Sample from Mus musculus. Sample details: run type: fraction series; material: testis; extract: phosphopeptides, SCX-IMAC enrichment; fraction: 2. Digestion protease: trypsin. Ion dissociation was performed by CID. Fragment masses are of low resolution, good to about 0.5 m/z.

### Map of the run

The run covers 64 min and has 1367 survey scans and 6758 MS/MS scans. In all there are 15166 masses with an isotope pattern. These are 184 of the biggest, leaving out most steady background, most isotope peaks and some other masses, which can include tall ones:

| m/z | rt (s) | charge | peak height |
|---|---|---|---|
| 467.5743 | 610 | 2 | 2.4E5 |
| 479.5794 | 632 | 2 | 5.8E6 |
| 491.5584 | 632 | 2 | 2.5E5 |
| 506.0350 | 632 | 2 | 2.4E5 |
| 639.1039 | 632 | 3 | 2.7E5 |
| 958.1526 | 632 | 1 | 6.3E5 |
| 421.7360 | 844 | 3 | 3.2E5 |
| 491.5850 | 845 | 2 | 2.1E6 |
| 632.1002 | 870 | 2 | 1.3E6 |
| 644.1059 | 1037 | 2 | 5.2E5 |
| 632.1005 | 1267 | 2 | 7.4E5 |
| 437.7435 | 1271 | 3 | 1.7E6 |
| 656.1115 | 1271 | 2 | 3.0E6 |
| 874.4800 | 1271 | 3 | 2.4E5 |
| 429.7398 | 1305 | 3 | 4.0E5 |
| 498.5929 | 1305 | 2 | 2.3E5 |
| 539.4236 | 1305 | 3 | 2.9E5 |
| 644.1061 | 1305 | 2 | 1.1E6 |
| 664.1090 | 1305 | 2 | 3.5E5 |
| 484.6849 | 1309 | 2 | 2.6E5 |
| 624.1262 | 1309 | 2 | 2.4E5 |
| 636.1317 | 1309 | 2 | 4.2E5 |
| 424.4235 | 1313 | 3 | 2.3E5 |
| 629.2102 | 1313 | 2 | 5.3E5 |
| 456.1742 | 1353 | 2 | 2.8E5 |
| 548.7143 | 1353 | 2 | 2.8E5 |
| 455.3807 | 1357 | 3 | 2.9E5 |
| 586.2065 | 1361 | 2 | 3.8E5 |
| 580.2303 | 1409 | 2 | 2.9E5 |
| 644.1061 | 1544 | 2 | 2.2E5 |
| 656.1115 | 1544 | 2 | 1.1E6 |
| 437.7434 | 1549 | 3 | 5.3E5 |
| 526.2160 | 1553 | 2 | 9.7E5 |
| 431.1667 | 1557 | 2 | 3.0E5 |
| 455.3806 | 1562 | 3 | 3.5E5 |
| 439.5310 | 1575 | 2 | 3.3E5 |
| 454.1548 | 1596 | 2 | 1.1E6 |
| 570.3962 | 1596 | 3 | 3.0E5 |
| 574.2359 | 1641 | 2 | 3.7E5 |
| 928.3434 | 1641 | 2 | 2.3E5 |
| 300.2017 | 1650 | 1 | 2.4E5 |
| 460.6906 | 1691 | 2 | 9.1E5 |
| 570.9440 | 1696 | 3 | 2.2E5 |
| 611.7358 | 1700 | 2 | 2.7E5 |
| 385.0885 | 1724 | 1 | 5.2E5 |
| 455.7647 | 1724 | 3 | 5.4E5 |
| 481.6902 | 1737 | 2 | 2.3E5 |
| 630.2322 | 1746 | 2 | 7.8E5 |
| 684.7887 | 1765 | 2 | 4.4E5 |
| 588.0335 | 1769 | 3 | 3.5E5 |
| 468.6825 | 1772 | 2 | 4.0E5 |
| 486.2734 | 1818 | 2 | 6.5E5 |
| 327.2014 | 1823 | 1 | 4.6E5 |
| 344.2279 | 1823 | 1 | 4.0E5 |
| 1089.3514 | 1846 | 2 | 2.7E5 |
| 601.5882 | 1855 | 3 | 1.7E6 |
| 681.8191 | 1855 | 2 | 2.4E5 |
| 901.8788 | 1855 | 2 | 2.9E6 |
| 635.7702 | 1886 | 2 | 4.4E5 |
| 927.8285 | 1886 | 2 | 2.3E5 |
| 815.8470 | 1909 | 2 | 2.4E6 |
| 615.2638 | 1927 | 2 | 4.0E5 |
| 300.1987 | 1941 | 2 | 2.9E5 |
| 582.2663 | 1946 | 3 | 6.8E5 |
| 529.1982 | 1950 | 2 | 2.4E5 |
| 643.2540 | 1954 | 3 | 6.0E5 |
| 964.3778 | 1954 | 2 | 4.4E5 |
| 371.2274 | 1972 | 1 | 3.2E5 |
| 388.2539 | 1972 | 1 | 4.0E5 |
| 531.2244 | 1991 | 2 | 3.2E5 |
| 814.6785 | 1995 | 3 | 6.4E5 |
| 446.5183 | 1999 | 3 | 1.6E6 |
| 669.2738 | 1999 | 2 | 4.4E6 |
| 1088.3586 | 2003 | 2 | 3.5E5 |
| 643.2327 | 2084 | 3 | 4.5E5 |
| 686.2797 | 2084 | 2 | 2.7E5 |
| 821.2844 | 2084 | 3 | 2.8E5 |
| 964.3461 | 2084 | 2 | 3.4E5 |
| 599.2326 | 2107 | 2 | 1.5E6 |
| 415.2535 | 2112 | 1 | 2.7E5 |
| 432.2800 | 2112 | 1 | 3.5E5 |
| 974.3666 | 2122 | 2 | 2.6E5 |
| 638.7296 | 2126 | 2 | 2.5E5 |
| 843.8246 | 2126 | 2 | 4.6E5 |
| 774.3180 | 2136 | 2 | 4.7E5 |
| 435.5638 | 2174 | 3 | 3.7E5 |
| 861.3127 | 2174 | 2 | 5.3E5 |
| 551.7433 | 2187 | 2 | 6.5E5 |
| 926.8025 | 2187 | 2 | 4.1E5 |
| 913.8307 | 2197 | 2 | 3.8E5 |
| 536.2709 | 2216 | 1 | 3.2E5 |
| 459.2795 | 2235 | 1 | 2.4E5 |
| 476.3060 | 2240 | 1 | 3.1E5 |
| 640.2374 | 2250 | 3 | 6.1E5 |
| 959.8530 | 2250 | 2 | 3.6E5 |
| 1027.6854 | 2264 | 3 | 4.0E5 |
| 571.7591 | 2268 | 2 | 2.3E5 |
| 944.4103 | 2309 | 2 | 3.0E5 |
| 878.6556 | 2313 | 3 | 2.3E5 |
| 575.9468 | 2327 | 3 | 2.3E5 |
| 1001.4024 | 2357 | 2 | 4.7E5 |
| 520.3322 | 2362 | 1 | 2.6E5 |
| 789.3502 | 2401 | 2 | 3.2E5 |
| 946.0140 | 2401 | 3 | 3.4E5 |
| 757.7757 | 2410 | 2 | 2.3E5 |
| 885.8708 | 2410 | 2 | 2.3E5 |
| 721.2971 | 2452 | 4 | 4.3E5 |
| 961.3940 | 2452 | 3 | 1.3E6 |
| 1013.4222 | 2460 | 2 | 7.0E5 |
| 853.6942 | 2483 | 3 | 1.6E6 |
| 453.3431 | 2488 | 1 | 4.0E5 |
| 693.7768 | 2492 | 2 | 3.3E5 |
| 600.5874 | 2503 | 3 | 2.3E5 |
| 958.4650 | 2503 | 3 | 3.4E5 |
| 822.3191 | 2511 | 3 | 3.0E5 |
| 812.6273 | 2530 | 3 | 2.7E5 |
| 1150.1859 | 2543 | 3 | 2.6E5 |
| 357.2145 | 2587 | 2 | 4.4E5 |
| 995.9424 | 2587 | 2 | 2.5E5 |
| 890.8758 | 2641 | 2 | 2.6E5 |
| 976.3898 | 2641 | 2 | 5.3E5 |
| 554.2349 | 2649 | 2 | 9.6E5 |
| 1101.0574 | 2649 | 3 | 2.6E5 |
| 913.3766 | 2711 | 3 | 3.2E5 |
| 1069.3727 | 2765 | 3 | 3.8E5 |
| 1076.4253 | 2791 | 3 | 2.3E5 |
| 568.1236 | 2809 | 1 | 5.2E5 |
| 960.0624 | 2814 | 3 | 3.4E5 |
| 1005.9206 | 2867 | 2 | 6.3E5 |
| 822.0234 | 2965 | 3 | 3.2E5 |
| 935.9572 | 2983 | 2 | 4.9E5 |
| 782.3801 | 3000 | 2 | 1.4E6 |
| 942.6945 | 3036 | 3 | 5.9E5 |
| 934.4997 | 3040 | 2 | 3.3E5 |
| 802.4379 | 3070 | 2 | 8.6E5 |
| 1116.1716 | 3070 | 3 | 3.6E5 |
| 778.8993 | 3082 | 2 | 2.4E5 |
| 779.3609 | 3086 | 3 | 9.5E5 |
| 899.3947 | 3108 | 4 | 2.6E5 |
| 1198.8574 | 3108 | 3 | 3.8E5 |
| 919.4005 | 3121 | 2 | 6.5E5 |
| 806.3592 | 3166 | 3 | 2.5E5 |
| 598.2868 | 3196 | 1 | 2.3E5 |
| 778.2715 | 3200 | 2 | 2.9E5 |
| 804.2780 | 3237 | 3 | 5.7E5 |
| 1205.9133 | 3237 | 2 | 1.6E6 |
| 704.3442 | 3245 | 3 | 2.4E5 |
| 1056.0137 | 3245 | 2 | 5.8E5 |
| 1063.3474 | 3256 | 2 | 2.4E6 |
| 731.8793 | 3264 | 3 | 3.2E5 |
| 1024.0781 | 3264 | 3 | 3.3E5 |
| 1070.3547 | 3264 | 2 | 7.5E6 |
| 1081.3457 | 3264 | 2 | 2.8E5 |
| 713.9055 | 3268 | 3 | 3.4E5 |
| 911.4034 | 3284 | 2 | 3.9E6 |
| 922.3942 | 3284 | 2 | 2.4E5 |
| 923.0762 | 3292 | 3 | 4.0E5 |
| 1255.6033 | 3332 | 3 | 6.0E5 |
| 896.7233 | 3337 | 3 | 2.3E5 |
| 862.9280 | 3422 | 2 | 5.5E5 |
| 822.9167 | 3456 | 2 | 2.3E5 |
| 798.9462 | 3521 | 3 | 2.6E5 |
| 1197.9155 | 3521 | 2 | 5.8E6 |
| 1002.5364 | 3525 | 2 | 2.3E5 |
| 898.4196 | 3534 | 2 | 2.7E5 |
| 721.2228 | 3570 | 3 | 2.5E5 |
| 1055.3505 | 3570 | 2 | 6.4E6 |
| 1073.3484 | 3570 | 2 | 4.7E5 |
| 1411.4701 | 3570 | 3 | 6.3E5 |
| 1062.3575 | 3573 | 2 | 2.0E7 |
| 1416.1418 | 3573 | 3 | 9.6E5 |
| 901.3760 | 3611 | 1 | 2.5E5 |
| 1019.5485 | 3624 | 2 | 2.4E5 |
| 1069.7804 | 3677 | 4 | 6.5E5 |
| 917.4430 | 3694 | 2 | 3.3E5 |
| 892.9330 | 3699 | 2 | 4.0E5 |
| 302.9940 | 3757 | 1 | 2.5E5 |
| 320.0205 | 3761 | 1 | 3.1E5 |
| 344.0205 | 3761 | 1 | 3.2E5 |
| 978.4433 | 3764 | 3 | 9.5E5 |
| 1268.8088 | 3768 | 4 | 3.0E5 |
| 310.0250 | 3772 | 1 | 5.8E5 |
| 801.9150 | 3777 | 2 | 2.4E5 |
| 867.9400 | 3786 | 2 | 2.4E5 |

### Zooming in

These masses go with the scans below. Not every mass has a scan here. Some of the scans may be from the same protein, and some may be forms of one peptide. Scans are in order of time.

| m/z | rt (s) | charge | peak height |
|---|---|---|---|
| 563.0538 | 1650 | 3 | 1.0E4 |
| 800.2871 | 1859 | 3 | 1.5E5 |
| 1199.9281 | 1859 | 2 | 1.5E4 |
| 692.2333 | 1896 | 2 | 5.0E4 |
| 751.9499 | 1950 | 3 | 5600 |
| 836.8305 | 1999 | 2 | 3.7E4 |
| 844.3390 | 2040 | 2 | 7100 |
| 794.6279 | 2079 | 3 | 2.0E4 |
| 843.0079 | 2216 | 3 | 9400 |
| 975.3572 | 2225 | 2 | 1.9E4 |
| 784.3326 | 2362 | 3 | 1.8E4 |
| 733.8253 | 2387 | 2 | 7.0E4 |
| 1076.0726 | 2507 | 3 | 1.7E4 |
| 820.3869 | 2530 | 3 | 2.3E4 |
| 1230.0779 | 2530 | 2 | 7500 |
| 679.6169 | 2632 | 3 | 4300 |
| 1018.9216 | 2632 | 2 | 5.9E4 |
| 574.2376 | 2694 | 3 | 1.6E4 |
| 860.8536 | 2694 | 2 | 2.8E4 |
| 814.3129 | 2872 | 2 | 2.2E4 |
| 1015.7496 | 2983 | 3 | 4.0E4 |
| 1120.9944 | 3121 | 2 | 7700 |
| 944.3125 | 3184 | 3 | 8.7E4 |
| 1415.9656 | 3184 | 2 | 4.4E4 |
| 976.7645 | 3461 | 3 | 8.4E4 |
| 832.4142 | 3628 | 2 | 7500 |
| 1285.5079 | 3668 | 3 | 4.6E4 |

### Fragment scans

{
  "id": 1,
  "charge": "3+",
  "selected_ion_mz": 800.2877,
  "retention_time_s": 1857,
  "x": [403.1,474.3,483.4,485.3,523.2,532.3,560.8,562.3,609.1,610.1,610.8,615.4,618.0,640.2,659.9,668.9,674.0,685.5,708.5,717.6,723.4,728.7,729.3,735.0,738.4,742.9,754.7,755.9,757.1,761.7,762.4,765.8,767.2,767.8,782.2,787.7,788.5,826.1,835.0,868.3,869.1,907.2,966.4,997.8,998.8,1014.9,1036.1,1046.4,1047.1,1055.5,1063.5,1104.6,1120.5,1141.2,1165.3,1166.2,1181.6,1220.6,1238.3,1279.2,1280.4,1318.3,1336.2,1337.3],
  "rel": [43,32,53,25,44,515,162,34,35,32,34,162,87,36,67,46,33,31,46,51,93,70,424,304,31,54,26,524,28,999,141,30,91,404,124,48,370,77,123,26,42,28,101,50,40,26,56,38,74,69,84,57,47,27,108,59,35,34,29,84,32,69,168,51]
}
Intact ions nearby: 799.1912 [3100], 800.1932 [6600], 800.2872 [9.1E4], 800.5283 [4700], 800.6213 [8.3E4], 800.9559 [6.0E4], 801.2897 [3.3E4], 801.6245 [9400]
Proposed sequence: T(ph)EARS(ph)SDEENGPPSS(ph)PDLDR, 0.35; else T(ph)EARSS(ph)DEENGPPSS(ph)PDLDR, 0.30; else TEARS(ph)S(ph)DEENGPPSS(ph)PDLDR, 0.25
Identified fragments, taking the likeliest candidate:
403.1: y3
532.3: y9++
560.8: y10++
615.4: y5
618.0: y11++
640.2: b10++
765.8: b13++
767.8: parent-H3PO4+++
782.2: y6
868.3: y8-H3PO4
869.1: y7
907.2: b7
966.4: y8
1055.5: b18++
1063.5: y9
1120.5: y10
1165.3: b9
1166.2: b9 iso1
1279.2: b10
1280.4: b10 iso1
1318.3: b11-H2O
1336.2: b11
1337.3: b11 iso1

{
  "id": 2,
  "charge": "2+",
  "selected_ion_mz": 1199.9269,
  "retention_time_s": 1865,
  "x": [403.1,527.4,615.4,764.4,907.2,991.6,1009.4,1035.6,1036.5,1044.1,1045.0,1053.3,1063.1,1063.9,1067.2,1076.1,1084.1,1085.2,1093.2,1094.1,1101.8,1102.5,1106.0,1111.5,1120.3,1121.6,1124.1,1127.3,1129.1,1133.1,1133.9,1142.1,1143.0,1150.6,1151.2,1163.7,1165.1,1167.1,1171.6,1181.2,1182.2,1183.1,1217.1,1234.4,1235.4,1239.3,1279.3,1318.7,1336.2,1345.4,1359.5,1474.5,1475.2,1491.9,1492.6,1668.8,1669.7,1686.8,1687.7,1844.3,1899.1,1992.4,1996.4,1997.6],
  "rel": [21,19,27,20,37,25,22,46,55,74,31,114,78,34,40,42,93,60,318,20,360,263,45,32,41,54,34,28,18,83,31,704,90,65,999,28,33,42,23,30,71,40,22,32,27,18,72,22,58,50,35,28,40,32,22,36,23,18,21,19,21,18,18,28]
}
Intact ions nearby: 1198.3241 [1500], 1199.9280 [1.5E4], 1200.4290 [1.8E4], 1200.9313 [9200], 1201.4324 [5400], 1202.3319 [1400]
Proposed sequence: T(ph)EARSS(ph)DEENGPPSS(ph)PDLDR, 0.30; else T(ph)EARS(ph)SDEENGPPSS(ph)PDLDR, 0.25; else TEARS(ph)S(ph)DEENGPPSS(ph)PDLDR, 0.25
Identified fragments, taking the likeliest candidate:
403.1: y3
907.2: b7
1009.4: y17++
1067.2: b9-H3PO4
1102.5: y10-H2O
1120.3: y10
1151.2: parent-H3PO4++
1165.1: b9
1181.2: b10-H3PO4
1234.4: y11
1235.4: y11 iso1
1279.3: b10
1336.2: b11
1345.4: y12-H2O
1474.5: y13-H2O
1492.6: y13
1996.4: b17

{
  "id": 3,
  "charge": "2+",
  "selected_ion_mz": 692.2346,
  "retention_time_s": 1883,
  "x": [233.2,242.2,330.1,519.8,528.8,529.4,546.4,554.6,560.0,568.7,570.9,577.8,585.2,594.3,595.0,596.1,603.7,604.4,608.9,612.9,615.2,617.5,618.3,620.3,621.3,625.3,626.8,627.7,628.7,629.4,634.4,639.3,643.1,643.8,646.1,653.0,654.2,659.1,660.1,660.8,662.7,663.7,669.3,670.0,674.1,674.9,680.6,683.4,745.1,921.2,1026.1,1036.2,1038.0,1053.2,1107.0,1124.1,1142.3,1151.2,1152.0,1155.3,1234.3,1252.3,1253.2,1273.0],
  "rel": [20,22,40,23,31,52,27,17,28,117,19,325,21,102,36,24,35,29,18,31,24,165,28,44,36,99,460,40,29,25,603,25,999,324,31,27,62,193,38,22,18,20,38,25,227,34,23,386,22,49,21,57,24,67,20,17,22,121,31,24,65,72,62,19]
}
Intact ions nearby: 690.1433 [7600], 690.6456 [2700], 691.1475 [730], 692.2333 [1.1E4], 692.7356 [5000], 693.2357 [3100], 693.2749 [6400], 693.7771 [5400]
Proposed sequence: LKS(ph)DDS(ph)DDDTL, 0.99
Identified fragments:
242.2: b2
330.1: y3-H2O
577.8: b10-H3PO4++
617.5: b10-H2O++
626.8: b10++ or y10-H2O++
639.3: b5
643.1: parent-H3PO4++
683.4: parent-H2O++
745.1: y6
921.2: b7
1036.2: b8
1053.2: b9-H3PO4
1124.1: y9-H2O
1142.3: y9
1151.2: b9
1152.0: b9 iso1
1234.3: b10-H2O

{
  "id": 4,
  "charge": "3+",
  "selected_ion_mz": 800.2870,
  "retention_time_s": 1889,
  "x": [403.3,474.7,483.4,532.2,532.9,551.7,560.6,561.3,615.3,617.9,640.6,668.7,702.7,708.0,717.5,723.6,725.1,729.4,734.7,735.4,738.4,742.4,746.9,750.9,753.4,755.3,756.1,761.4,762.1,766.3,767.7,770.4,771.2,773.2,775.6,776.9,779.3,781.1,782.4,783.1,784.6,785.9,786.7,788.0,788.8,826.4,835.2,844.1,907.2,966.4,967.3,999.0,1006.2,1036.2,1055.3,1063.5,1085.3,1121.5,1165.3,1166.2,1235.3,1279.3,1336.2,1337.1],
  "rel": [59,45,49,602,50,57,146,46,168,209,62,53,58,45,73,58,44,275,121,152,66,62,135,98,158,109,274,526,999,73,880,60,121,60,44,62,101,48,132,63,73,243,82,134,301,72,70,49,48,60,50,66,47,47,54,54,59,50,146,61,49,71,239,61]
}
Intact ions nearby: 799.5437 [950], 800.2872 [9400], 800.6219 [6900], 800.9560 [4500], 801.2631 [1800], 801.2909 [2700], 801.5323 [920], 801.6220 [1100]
Proposed sequence: TEARS(ph)S(ph)DEENGPPSS(ph)PDLDR, 0.40; else T(ph)EARS(ph)SDEENGPPSS(ph)PDLDR, 0.30; else T(ph)EARSS(ph)DEENGPPSS(ph)PDLDR, 0.15
Identified fragments, taking the likeliest candidate:
403.3: y3
532.2: y9++
560.6: y10++
615.3: y5
617.9: y11++
746.9: y13++
755.3: y14-H3PO4++
767.7: parent-H3PO4+++
771.2: y7-H3PO4
782.4: y6
907.2: b7
966.4: y8
999.0: b17++
1006.2: b18-H3PO4++
1055.3: b18++
1063.5: y9
1165.3: b9
1166.2: b9 iso1
1279.3: b10
1336.2: b11
1337.1: b11 iso1

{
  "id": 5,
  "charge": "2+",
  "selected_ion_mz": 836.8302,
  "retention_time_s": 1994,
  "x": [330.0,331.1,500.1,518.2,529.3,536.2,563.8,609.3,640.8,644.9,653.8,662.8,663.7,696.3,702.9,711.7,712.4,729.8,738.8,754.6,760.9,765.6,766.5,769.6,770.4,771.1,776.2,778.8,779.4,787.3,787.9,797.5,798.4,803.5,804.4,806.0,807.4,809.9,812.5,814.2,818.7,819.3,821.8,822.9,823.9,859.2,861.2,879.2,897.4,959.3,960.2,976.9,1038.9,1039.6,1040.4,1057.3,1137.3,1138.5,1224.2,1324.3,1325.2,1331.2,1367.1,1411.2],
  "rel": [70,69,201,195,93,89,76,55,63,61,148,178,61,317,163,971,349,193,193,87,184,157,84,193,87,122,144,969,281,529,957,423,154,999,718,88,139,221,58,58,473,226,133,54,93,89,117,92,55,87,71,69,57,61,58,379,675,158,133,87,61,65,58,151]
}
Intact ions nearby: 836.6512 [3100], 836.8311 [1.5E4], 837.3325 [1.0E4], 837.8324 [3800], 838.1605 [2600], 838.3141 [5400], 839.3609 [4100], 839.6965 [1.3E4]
Proposed sequence: YSPTS(ph)PTYS(ph)PTSPK, 0.25; else YSPTSPT(ph)YS(ph)PTSPK, 0.20; else YSPTSPTYS(ph)PTS(ph)PK, 0.20; else YSPTS(ph)PTYSPTS(ph)PK, 0.10
Identified fragments, taking the likeliest candidate:
330.0: b3-H2O
518.2: b5-H3PO4
529.3: y5
563.8: y10-H3PO4++
662.8: y12-H3PO4++
696.3: y6
702.9: y12-H2O++
711.7: y12++
787.9: parent-H3PO4++
814.2: b7
859.2: y7
879.2: b8-H3PO4
1039.6: y9-H2O
1057.3: y9

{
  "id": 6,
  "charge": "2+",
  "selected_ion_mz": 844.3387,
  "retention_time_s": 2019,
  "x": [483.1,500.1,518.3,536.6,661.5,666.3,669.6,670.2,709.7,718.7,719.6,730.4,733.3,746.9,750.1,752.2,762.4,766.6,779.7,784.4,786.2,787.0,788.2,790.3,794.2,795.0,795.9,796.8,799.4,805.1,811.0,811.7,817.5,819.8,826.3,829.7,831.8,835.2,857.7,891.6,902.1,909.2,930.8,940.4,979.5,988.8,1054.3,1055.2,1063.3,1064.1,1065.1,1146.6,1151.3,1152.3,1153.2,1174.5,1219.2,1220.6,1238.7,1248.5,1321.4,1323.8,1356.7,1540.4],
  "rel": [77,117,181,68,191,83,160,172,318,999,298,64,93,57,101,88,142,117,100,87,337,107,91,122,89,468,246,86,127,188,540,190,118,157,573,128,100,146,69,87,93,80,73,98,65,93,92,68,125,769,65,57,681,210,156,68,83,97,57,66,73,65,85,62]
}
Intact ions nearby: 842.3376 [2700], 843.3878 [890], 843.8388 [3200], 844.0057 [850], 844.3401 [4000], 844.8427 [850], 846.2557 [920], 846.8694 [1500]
Proposed sequence: YSPTSPTYS(ph)PTT(ph)PK isolated at M+1, 0.75; else YSPTSPTYS(ph)PT(ph)TPK isolated at M+1, 0.15
Identified fragments, taking the likeliest candidate:
670.2: y11++ or y12-H3PO4++
709.7: y12-H2O++
718.7: y12++
762.4: y13++
790.3: y6
795.0: parent-H3PO4++
1054.3: y8
1055.2: y8 iso1
1063.3: b10-H3PO4
1064.1: b9
1065.1: b9 iso1
1151.3: y9
1152.3: y9 iso1
1321.4: y11-H2O
1540.4: b13

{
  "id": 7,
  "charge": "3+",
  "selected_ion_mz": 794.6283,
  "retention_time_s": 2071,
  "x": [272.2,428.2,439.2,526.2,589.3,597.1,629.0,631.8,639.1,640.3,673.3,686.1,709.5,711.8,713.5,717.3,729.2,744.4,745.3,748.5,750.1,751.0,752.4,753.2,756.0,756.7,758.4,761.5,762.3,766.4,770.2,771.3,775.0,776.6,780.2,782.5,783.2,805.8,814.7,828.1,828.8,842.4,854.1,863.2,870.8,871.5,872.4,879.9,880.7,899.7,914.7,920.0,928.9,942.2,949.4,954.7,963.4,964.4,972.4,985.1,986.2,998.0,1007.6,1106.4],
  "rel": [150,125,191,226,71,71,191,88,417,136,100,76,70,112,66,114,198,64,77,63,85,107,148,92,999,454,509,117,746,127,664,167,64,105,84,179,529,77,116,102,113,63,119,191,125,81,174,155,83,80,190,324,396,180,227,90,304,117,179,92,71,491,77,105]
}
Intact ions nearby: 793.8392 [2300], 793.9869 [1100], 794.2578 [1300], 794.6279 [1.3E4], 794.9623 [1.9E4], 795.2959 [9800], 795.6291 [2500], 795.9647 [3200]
Proposed sequence: ASS(ph)PHS(ph)PPGAGSSC(cam)TAMISS(ph)PR, 0.50; else AS(ph)S(ph)PHSPPGAGSSC(cam)TAMISS(ph)PR, 0.20; else AS(ph)SPHS(ph)PPGAGSSC(cam)TAMISS(ph)PR, 0.15
Identified fragments, taking the likeliest candidate:
272.2: y2
428.2: y4-H3PO4
439.2: y3
526.2: y4
597.1: b12++
629.0: b6-H3PO4
631.8: b13-H2O++
639.1: y5
640.3: y5 iso1
709.5: y20-H3PO4+++
711.8: b14-H2O++
753.2: y6-NH3
762.3: parent-H3PO4+++
770.2: y6
780.2: y15++
863.2: b17-H2O++ or y17-H3PO4++
872.4: b17++
879.9: b18-H3PO4++
920.0: b18-H2O++
928.9: b18++
942.2: y8
963.4: b19-H2O++
972.4: b19++
1106.4: b11

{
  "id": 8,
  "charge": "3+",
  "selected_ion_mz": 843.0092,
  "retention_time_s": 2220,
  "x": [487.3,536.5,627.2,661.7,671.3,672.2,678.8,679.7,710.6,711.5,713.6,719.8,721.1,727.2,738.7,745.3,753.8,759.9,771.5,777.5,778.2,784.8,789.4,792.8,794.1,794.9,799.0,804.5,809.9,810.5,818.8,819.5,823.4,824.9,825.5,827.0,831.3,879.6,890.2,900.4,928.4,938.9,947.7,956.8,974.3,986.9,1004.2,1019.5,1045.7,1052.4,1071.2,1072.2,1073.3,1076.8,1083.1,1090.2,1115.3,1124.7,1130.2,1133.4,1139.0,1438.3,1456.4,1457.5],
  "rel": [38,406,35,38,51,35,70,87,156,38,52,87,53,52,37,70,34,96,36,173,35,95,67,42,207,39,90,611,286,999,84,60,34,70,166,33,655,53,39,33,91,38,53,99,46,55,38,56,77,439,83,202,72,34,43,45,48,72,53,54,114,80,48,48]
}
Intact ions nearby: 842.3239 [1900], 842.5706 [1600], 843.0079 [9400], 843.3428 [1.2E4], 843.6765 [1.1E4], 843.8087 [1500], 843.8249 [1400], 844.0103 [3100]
Proposed sequence: YSPTS(ph)PKYS(ph)PTSPTYS(ph)PTTPK, 0.30; else YS(ph)PTSPKYS(ph)PTSPTYS(ph)PTTPK, 0.10; else YSPT(ph)SPKYS(ph)PTSPTYS(ph)PTTPK, 0.05
Identified fragments, taking the likeliest candidate:
487.3: y9-H3PO4++
536.5: y9++
678.8: y12++
679.7: b12-H3PO4++
710.6: y6
711.5: y6 iso1
719.8: b12-H2O++
759.9: y19+++
777.5: b13++
810.5: parent-H3PO4+++
818.8: b14-H2O++
823.4: b7-H2O
956.8: y16++
1071.2: y9
1139.0: y19++
1456.4: b12
1457.5: b12 iso1

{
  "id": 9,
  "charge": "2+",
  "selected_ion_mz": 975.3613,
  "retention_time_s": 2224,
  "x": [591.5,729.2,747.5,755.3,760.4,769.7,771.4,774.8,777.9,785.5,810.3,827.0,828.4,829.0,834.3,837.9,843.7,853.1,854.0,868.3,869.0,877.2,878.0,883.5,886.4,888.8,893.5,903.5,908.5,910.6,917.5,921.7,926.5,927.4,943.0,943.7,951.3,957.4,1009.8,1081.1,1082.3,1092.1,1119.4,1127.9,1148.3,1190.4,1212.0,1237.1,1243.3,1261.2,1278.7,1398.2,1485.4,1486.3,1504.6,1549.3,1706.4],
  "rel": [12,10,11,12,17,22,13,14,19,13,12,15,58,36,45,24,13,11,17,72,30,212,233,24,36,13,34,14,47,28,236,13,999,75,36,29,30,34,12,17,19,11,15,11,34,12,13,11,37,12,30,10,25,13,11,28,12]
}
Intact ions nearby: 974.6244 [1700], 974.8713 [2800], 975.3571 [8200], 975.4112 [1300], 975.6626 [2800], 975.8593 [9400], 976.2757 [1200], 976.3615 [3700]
Proposed sequence: AIIS(ph)SSDDS(ph)S(ph)DEDKLK, 0.45; else AIISS(ph)SDDS(ph)S(ph)DEDKLK, 0.10; else AIISSS(ph)DDS(ph)S(ph)DEDKLK, 0.05
Identified fragments, taking the likeliest candidate:
771.4: b8-H3PO4
834.3: y14-H3PO4++
883.5: y14++
926.5: parent-H3PO4++
1485.4: y12
1486.3: y12 iso1

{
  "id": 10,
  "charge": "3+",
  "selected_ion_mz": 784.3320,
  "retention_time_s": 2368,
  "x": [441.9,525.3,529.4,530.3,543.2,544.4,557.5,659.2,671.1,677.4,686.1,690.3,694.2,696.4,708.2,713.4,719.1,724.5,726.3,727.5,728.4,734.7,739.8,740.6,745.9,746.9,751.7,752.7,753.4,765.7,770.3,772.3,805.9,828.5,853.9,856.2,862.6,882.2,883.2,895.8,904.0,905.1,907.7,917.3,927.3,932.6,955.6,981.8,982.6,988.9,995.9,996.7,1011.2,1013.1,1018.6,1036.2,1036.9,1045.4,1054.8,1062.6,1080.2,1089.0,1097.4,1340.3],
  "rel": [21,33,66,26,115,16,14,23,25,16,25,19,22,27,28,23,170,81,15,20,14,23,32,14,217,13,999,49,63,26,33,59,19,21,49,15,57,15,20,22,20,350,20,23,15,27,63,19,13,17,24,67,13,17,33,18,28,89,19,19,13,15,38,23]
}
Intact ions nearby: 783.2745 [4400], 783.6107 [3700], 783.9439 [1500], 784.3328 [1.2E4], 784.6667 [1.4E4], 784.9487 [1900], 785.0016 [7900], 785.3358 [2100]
Proposed sequence: APSGETPPS(ph)PPLEEEGS(ph)PGLSR, 0.90
Identified fragments:
525.3: b6-H2O
529.4: y5
530.3: y5 iso1
543.2: b6
544.4: b6 iso1
671.1: b13++
696.4: y6
724.5: y13++
751.7: parent-H3PO4+++
753.4: y7
828.5: b16++
905.1: y16++
955.6: y17++
996.7: b20-H3PO4++
1045.4: b20++

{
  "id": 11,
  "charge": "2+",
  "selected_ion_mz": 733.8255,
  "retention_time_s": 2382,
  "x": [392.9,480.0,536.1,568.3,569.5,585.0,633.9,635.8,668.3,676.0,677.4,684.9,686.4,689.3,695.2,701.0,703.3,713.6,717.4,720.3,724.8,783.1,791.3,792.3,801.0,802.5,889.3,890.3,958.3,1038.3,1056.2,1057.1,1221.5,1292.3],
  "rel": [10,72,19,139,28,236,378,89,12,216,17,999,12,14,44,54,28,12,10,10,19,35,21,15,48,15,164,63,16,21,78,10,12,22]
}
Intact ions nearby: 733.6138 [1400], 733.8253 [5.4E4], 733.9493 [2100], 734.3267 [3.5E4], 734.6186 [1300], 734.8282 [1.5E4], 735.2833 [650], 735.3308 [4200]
Proposed sequence: LSPLS(ph)PGS(ph)PGPAAR, 0.99
Identified fragments:
568.3: y6
569.5: y6 iso1
585.0: y12-H3PO4++ or y11++
633.9: y12++
684.9: parent-H3PO4++
791.3: y9-H3PO4
889.3: y9
890.3: y9 iso1
958.3: y10-H3PO4
1038.3: y10-H2O
1056.2: y10
1057.1: y10 iso1
1221.5: b12

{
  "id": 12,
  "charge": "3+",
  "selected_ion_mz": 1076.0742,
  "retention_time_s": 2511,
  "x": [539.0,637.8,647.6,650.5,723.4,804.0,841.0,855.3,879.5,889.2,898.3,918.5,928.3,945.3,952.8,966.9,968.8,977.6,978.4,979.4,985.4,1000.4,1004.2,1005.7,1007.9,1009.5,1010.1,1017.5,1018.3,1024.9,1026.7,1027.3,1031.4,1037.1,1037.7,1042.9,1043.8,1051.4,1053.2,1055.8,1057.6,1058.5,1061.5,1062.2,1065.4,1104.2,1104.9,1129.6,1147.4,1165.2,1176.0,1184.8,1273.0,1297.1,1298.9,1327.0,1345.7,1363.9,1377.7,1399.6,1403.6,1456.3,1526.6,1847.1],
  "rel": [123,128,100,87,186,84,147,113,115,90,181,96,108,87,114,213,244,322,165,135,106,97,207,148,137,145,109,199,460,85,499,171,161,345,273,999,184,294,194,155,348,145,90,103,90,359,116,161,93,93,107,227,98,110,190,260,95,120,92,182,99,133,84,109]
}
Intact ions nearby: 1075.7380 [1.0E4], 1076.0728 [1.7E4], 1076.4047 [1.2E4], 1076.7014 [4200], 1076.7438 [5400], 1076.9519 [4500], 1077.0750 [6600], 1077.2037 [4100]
Proposed sequence: VVTSDDIQC(cam)PSSS(ph)PESSDEFS(ph)ETQMM(ox)R isolated at M+1, 0.30; else VVTSDDIQC(cam)PSSS(ph)PESSDEFSET(ph)QMM(ox)R isolated at M+1, 0.25; else VVTSDDIQC(cam)PSSS(ph)PESS(ph)DEFSETQMM(ox)R isolated at M+1, 0.10; else VVTSDDIQC(cam)PSSS(ph)PESS(ph)DEFSETQM(ox)MR isolated at M+1, 0.05
Identified fragments, taking the likeliest candidate:
723.4: y12-H3PO4++
968.8: y15++
977.6: b18-H2O++
1000.4: b9-H2O
1018.3: b9
1027.3: y8-H3PO4
1042.9: parent-H3PO4+++
1055.8: y17++ or y18-H3PO4++
1104.2: y18++
1403.6: b25-H3PO4++
1456.3: y11 or b13

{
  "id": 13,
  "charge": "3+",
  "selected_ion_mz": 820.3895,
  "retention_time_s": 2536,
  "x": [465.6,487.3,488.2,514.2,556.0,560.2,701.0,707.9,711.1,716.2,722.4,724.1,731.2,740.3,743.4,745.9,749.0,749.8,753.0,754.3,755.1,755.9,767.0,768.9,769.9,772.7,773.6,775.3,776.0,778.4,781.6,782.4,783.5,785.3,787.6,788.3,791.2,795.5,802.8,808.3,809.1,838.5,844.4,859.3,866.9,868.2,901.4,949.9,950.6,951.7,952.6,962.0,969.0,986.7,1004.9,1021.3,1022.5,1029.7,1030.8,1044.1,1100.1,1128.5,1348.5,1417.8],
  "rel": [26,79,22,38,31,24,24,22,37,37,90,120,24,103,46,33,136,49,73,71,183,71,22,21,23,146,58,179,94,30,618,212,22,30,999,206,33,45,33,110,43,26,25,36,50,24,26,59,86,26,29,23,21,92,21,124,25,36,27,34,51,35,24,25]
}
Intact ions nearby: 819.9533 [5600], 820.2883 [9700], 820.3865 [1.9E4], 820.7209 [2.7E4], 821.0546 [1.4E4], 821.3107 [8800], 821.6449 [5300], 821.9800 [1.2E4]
Proposed sequence: LSPEEPAPEAPETPETPEAPGGSAV, 0.90
Identified fragments:
487.3: y6
488.2: y6 iso1
724.1: b7
781.6: b24+++
787.6: b15++
986.7: b19++
1021.3: b10
1022.5: b10 iso1
1348.5: b13

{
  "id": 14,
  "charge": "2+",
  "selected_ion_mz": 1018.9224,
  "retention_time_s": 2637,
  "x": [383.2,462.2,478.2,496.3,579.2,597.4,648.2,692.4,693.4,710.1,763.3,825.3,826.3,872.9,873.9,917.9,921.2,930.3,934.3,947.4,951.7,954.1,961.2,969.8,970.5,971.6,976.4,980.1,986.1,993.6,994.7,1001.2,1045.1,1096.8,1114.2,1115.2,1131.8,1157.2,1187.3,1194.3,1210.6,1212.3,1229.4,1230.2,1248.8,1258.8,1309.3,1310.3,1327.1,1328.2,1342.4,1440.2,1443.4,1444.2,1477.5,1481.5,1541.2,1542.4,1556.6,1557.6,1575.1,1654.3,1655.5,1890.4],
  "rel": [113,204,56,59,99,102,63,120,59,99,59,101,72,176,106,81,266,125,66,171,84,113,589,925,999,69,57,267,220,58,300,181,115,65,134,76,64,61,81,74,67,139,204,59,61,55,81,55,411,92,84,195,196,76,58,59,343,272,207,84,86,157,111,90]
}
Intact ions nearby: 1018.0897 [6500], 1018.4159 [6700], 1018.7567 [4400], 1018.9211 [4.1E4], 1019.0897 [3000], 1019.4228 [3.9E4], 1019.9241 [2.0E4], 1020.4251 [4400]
Proposed sequence: SPVVITIDS(ph)DS(ph)DGESEVK, 0.99
Identified fragments:
383.2: b4
462.2: y4
478.2: b5-H2O
496.3: b5
579.2: b6-H2O
597.4: b6 or y10-H2O++
648.2: y6
692.4: b7-H2O
693.4: b7-H2O iso1
710.1: b7
763.3: y7
825.3: b8
917.9: y16-H2O++
930.3: y8
969.8: parent-H3PO4++
1045.1: y9
1114.2: y10-H3PO4
1115.2: y10-H3PO4 iso1
1194.3: y10-H2O
1212.3: y10
1229.4: y11-H3PO4
1230.2: y11-H3PO4 iso1
1327.1: y11
1328.2: y11 iso1
1342.4: y12-H3PO4
1440.2: y12
1443.4: y13-H3PO4
1444.2: y13-H3PO4 iso1
1477.5: b14-H3PO4
1541.2: y13
1542.4: y13 iso1
1575.1: b14
1654.3: y14
1890.4: b17

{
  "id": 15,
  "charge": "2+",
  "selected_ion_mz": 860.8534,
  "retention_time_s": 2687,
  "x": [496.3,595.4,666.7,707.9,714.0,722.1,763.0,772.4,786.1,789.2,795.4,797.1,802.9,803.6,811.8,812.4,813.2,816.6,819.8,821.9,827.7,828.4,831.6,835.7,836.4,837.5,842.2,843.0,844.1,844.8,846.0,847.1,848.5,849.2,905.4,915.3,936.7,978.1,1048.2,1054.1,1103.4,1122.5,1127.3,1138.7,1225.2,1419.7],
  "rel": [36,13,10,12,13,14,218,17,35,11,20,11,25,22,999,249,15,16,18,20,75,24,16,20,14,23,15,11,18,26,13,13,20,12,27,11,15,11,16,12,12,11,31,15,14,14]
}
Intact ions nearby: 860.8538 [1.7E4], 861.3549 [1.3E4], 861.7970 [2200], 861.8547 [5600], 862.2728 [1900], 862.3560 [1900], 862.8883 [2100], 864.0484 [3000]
Proposed sequence: T(ph)RS(ph)LS(ph)VEIVYEGK, 0.85
Identified fragments:
496.3: y4
786.1: b6-H3PO4
811.8: parent-H3PO4++
837.5: y7
915.3: b7-H3PO4
1127.3: b9-H3PO4
1419.7: b11-H3PO4

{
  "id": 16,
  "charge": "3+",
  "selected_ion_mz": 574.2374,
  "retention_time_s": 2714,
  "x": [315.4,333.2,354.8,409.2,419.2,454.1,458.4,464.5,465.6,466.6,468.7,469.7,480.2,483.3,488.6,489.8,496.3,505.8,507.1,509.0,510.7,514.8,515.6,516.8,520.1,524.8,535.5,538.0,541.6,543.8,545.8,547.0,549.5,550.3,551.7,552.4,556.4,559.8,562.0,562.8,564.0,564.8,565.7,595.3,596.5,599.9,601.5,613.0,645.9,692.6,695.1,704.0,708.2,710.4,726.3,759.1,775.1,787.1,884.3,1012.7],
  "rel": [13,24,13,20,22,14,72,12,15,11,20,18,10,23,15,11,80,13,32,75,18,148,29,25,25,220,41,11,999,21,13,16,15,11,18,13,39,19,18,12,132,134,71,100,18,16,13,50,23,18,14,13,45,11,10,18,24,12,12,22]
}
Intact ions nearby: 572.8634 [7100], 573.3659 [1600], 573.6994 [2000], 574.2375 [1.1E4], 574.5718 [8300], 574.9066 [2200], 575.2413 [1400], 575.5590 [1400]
Proposed sequence: T(ph)RS(ph)LS(ph)VEIVYEGK, 0.95
Identified fragments:
333.2: y3
419.2: y7++
458.4: b7-H3PO4++
468.7: y8++
496.3: y4
507.1: b7++
514.8: b8-H3PO4++
520.1: b4-H3PO4
541.6: parent-H3PO4+++
564.0: b8++
595.3: y5
596.5: y5 iso1
645.9: b10-H3PO4++
708.2: y6

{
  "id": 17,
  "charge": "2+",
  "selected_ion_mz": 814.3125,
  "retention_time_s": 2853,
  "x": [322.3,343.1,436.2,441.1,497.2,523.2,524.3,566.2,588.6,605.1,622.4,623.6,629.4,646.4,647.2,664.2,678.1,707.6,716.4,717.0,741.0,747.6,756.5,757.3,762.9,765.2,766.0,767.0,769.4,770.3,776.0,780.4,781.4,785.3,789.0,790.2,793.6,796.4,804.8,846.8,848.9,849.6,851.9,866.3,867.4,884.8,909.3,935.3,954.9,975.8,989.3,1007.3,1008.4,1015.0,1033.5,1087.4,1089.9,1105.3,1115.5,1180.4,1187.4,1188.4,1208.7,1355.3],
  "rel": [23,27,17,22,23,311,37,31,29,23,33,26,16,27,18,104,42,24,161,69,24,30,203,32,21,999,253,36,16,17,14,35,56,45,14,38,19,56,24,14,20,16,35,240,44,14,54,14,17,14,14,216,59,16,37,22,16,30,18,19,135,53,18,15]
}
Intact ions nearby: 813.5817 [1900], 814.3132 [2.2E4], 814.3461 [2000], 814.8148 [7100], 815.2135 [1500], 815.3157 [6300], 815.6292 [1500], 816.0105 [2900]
Proposed sequence: SGES(ph)PGS(ph)PFVSNFR, 0.65; else S(ph)GESPGS(ph)PFVSNFR, 0.30
Identified fragments, taking the likeliest candidate:
322.3: y2
343.1: b4-H3PO4
436.2: y3
441.1: b4
497.2: b6-H3PO4
523.2: y4
524.3: y4 iso1
622.4: y5
664.2: b7-H3PO4
765.2: parent-H3PO4++
866.3: y7
867.4: y7 iso1
935.3: y8-H3PO4
1007.3: b10-H3PO4
1008.4: b10-H3PO4 iso1
1033.5: y8
1087.4: b10-H2O
1105.3: b10
1187.4: y10
1188.4: y10 iso1

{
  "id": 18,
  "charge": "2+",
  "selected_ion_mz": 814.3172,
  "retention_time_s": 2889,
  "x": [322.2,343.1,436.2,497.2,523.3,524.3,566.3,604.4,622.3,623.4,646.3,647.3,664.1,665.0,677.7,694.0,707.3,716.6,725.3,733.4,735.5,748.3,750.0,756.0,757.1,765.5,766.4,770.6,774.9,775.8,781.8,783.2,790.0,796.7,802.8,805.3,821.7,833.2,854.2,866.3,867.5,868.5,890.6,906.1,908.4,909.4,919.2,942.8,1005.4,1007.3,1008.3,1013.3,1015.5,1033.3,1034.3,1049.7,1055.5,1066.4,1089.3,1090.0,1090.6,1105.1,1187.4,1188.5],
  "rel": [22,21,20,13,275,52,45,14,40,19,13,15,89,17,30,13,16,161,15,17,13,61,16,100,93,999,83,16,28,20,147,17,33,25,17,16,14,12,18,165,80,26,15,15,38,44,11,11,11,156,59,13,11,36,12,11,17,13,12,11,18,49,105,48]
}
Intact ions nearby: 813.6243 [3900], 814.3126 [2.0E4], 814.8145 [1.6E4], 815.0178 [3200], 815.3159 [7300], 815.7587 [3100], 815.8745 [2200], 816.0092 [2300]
Proposed sequence: SGES(ph)PGS(ph)PFVSNFR, 0.90; else S(ph)GESPGS(ph)PFVSNFR, 0.10
Identified fragments, taking the likeliest candidate:
322.2: y2
343.1: b4-H3PO4
436.2: y3
523.3: y4
524.3: y4 iso1
622.3: y5
623.4: y5 iso1
664.1: b7-H3PO4
665.0: b7-H3PO4 iso1
677.7: y11++
765.5: parent-H3PO4++
866.3: y7
867.5: y7 iso1
908.4: b9-H3PO4
1007.3: b10-H3PO4
1008.3: b10-H3PO4 iso1
1033.3: y8
1034.3: y8 iso1
1105.1: b10
1187.4: y10
1188.5: y10 iso1

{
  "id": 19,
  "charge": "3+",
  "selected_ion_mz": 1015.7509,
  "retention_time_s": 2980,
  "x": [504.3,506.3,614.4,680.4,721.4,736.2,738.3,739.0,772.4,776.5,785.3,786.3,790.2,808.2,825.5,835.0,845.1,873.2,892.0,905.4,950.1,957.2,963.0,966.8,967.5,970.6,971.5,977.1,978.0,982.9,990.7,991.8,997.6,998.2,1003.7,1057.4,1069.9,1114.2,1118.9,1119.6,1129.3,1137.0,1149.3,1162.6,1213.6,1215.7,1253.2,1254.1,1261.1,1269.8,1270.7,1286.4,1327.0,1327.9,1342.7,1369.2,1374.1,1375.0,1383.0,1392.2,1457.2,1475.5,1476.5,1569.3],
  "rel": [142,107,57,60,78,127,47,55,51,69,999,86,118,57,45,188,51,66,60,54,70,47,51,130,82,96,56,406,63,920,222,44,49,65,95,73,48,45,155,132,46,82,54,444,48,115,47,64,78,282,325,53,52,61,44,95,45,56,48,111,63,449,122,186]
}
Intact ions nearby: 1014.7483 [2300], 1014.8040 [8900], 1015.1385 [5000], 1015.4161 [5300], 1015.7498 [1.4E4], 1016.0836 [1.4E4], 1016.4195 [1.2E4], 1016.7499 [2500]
Proposed sequence: GYTALSQSPDENLVSLDS(ph)DS(ph)DGELESR isolated at M+1, 0.45; else GYTALSQSPDENLVS(ph)LDS(ph)DSDGELESR isolated at M+1, 0.25; else GYTALSQSPDENLVS(ph)LDSDS(ph)DGELESR isolated at M+1, 0.15
Identified fragments, taking the likeliest candidate:
504.3: y4
506.3: b5
721.4: b7
736.2: y13-H3PO4++
738.3: b14++
785.3: y13++
790.2: b8-H2O
808.2: b8
835.0: y14++
905.4: b9
970.6: b18-H2O++
982.9: parent-H3PO4+++
1003.7: y17-H2O++
1069.9: y19-H3PO4++
1118.9: y19++
1149.3: b11
1162.6: y20++
1254.1: y10
1269.8: y22++
1270.7: b23++
1369.2: y11
1383.0: b25-H2O++
1392.2: b25++
1475.5: b14
1476.5: b14 iso1
1569.3: y13

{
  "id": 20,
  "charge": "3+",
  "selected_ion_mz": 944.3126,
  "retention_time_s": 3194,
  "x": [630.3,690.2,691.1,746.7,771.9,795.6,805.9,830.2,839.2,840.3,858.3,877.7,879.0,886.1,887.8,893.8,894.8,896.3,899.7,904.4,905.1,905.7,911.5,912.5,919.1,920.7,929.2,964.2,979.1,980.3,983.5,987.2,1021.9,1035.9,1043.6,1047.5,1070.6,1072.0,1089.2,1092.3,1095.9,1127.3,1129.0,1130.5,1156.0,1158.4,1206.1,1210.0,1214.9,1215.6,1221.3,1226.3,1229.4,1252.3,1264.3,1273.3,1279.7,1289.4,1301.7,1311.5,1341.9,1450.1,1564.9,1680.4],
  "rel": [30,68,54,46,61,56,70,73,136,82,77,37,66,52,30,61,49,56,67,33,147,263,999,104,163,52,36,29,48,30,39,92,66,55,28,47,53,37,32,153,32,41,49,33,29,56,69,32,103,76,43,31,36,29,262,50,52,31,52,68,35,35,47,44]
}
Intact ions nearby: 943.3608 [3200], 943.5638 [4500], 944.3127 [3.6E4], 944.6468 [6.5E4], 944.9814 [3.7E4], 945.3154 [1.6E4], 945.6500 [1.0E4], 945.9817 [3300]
Proposed sequence: YFGFDDLS(ph)ES(ph)EDDDDDDC(cam)QVER, 0.90
Identified fragments:
630.3: b5
839.2: y13++
858.3: b7
911.5: parent-H3PO4+++
987.2: y15++
1021.9: b17-H3PO4++
1092.3: y17-H2O++
1214.9: b19++
1264.3: b20++
1680.4: b13

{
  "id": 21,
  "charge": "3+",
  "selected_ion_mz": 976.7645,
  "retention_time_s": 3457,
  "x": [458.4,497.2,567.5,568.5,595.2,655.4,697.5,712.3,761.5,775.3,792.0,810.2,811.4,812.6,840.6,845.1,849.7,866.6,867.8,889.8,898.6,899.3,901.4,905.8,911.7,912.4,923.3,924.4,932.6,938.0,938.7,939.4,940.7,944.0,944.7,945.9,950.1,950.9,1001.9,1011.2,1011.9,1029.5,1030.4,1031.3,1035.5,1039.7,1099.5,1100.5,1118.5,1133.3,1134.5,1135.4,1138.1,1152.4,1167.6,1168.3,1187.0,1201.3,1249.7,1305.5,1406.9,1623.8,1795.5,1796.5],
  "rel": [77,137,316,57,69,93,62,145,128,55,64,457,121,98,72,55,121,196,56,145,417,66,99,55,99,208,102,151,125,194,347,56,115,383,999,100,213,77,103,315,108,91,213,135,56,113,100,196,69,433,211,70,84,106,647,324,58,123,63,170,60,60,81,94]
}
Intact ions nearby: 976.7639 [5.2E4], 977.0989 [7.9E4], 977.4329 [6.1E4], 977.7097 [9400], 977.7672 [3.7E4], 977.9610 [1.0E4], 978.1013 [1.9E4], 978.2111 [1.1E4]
Proposed sequence: LHYT(ph)PPLQS(ph)PITDGDPLLGQS(ph)PWR, 0.90
Identified fragments:
458.4: y3
497.2: b4-H3PO4
567.5: y9++
595.2: b4
655.4: b11-H3PO4++
712.3: y6-H3PO4 or y13-H3PO4++
761.5: y13++
792.0: b14-H3PO4++
810.2: y6
840.6: b14++
849.7: b15-H3PO4++
866.6: y15++
889.8: b15-NH3++ or b15-H2O++
898.6: b15++
923.3: y7
938.0: b16-H2O++
944.0: parent-H3PO4+++
950.1: y16++
1011.2: b18-H3PO4++
1030.4: b8
1031.3: b8 iso1
1035.5: y9-H3PO4
1039.7: b19-H3PO4++
1099.5: b9-H3PO4
1118.5: y20-H3PO4++
1133.3: y9
1134.5: y9 iso1
1152.4: b20++
1167.6: y20++
1187.0: b21-H3PO4++
1305.5: y11
1623.8: b13
1795.5: b15
1796.5: b15 iso1

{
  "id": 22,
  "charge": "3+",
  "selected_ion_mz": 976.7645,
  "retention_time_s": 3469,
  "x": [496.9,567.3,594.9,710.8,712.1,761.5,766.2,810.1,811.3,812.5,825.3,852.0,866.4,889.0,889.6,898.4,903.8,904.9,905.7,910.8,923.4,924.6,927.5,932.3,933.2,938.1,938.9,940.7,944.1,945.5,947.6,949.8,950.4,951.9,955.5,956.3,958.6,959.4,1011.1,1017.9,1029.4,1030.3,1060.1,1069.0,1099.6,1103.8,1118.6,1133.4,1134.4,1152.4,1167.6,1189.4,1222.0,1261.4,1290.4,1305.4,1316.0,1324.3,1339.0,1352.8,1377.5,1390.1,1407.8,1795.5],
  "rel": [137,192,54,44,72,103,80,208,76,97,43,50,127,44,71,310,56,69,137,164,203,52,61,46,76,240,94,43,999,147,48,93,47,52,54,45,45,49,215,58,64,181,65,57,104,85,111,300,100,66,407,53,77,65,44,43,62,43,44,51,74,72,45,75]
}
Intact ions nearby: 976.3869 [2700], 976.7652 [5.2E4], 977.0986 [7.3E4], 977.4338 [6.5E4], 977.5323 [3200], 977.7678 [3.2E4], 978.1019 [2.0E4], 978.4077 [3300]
Same precursor as scan 21 and at about the same time. Recurring here: that scan's y7, y9, y9++, y11, y13++, y15++, y16++ and y20++.
Proposed sequence: LHYT(ph)PPLQS(ph)PITDGDPLLGQS(ph)PWR, 0.80; else LHY(ph)TPPLQS(ph)PITDGDPLLGQS(ph)PWR, 0.10
Identified fragments, taking the likeliest candidate:
496.9: b4-H3PO4
567.3: y9++
594.9: b4
710.8: y12++
761.5: y13++
810.1: y6
811.3: y6 iso1
812.5: b13++
825.3: y7-H3PO4
866.4: y15++
898.4: b15++
923.4: y7
924.6: y7 iso1
932.3: b8-H3PO4
938.1: b16-H2O++
944.1: parent-H3PO4+++
949.8: y16++
1011.1: b18-H3PO4++
1030.3: b8
1060.1: b18++
1099.6: b9-H3PO4
1103.8: b20-H3PO4++
1118.6: y20-H3PO4++
1133.4: y9
1134.4: y9 iso1
1152.4: b20++
1167.6: y20++
1290.4: y22-H3PO4++
1305.4: y11
1377.5: b23++
1795.5: b15

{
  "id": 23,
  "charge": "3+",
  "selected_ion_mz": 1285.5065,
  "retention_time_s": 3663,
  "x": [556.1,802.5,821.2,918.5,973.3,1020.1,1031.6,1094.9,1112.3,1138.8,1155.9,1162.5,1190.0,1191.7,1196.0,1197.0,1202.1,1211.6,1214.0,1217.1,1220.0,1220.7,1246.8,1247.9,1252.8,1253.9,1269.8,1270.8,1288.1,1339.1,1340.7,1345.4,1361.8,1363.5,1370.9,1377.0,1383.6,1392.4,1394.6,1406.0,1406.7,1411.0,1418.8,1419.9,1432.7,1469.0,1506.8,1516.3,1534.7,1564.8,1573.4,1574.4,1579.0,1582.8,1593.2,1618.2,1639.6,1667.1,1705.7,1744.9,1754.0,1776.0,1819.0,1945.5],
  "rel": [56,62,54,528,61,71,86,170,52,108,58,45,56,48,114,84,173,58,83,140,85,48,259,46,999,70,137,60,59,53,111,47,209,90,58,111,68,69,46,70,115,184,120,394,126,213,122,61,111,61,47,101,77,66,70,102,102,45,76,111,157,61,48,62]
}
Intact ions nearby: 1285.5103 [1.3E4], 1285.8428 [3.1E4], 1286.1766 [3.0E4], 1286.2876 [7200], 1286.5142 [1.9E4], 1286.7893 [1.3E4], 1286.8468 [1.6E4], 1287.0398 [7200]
Proposed sequence: FTVDLDS(ph)DEDFS(ph)GLDEKDEDEDFLPLDAT(ph)PPK, 0.75; else FT(ph)VDLDSDEDFS(ph)GLDEKDEDEDFLPLDAT(ph)PPK, 0.10
Identified fragments, taking the likeliest candidate:
918.5: y8
1020.1: y17++
1031.6: y9
1094.9: b18++
1162.5: y20++
1217.1: b20++
1252.8: parent-H3PO4+++
1339.1: b22++
1363.5: b23-H3PO4++
1377.0: y23++
1419.9: b24-H3PO4++
1432.7: y24-H2O++
1469.0: b24++ or b25-H3PO4++
1574.4: b26++
1618.2: b28-H3PO4++
1667.1: b28++
1754.0: y29++
1945.5: b16

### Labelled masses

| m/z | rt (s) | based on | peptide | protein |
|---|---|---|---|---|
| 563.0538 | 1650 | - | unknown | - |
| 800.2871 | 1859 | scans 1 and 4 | TEARS(ph)S(ph)DEENGPPSS(ph)PDLDR (site uncertain) | Akt1s1 |
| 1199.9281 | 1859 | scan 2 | T(ph)EARSS(ph)DEENGPPSS(ph)PDLDR (only a guess) | Akt1s1, if the peptide is right |
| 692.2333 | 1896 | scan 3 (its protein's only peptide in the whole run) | LKS(ph)DDS(ph)DDDTL | Slc35a5 (rests on one peptide) |
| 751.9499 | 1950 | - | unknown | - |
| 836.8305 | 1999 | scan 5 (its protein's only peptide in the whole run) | YSPTS(ph)PTYS(ph)PTSPK (only a guess) | Polr2a, if the peptide is right (rests on one peptide) |
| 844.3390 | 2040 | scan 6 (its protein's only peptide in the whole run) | YSPTSPTYS(ph)PTT(ph)PK isolated at M+1 (site uncertain) | Polr2a (rests on one peptide) |
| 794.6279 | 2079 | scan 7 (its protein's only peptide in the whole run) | ASS(ph)PHS(ph)PPGAGSSC(cam)TAMISS(ph)PR (site uncertain) | Magea10 (rests on one peptide) |
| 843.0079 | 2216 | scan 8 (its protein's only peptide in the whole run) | YSPTS(ph)PKYS(ph)PTSPTYS(ph)PTTPK (only a guess) | Polr2a, if the peptide is right (rests on one peptide) |
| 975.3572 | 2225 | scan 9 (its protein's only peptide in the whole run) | AIIS(ph)SSDDS(ph)S(ph)DEDKLK (only a guess) | Ctr9, if the peptide is right (rests on one peptide) |
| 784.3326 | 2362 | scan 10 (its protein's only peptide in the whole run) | APSGETPPS(ph)PPLEEEGS(ph)PGLSR | Znf219 (rests on one peptide) |
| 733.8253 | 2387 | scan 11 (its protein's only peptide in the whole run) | LSPLS(ph)PGS(ph)PGPAAR | Aebp2 (rests on one peptide) |
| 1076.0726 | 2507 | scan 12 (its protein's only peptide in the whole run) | VVTSDDIQC(cam)PSSS(ph)PESSDEFS(ph)ETQMM(ox)R isolated at M+1 (only a guess) | Predicted gene 4779 (A0A1B0GR91), if the peptide is right (rests on one peptide) |
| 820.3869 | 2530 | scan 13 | LSPEEPAPEAPETPETPEAPGGSAV | Tsc22d3 (or a close relative) |
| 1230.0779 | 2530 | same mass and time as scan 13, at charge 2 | LSPEEPAPEAPETPETPEAPGGSAV | Tsc22d3 (or a close relative) |
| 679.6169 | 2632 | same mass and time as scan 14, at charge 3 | SPVVITIDS(ph)DS(ph)DGESEVK | Topors |
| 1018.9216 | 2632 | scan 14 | SPVVITIDS(ph)DS(ph)DGESEVK | Topors |
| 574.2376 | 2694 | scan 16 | T(ph)RS(ph)LS(ph)VEIVYEGK | Topors |
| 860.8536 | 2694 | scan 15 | T(ph)RS(ph)LS(ph)VEIVYEGK | Topors |
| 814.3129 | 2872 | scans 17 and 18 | SGES(ph)PGS(ph)PFVSNFR (site uncertain) | Tsc22d3 (or a close relative) |
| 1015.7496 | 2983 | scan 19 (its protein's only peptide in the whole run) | GYTALSQSPDENLVSLDS(ph)DS(ph)DGELESR isolated at M+1 (site uncertain) | Fam219b (rests on one peptide) |
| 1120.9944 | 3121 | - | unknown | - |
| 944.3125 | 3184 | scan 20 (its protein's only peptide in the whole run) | YFGFDDLS(ph)ES(ph)EDDDDDDC(cam)QVER | Wapl (rests on one peptide) |
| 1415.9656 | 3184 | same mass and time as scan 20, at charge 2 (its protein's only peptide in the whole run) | YFGFDDLS(ph)ES(ph)EDDDDDDC(cam)QVER | Wapl (rests on one peptide) |
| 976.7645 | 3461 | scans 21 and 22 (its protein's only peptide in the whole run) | LHYT(ph)PPLQS(ph)PITDGDPLLGQS(ph)PWR | Lin9 (rests on one peptide) |
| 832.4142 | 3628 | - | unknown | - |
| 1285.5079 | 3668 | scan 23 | FTVDLDS(ph)DEDFS(ph)GLDEKDEDEDFLPLDAT(ph)PPK (site uncertain) | Top2a |

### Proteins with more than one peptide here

- Scans 13, 17 and 18: 2 peptides of Isoform 3 of TSC22 domain family protein 3 (Tsc22d3, Q9Z2S7-3). These scans cover residues 34-47 and 177-201 of its 201 residues. Each could also come from a close relative.
- Scans 14, 15 and 16: 2 peptides of E3 ubiquitin-protein ligase Topors (Topors, Q80Z37). These scans cover residues 859-871 and 901-918 of its 1033 residues.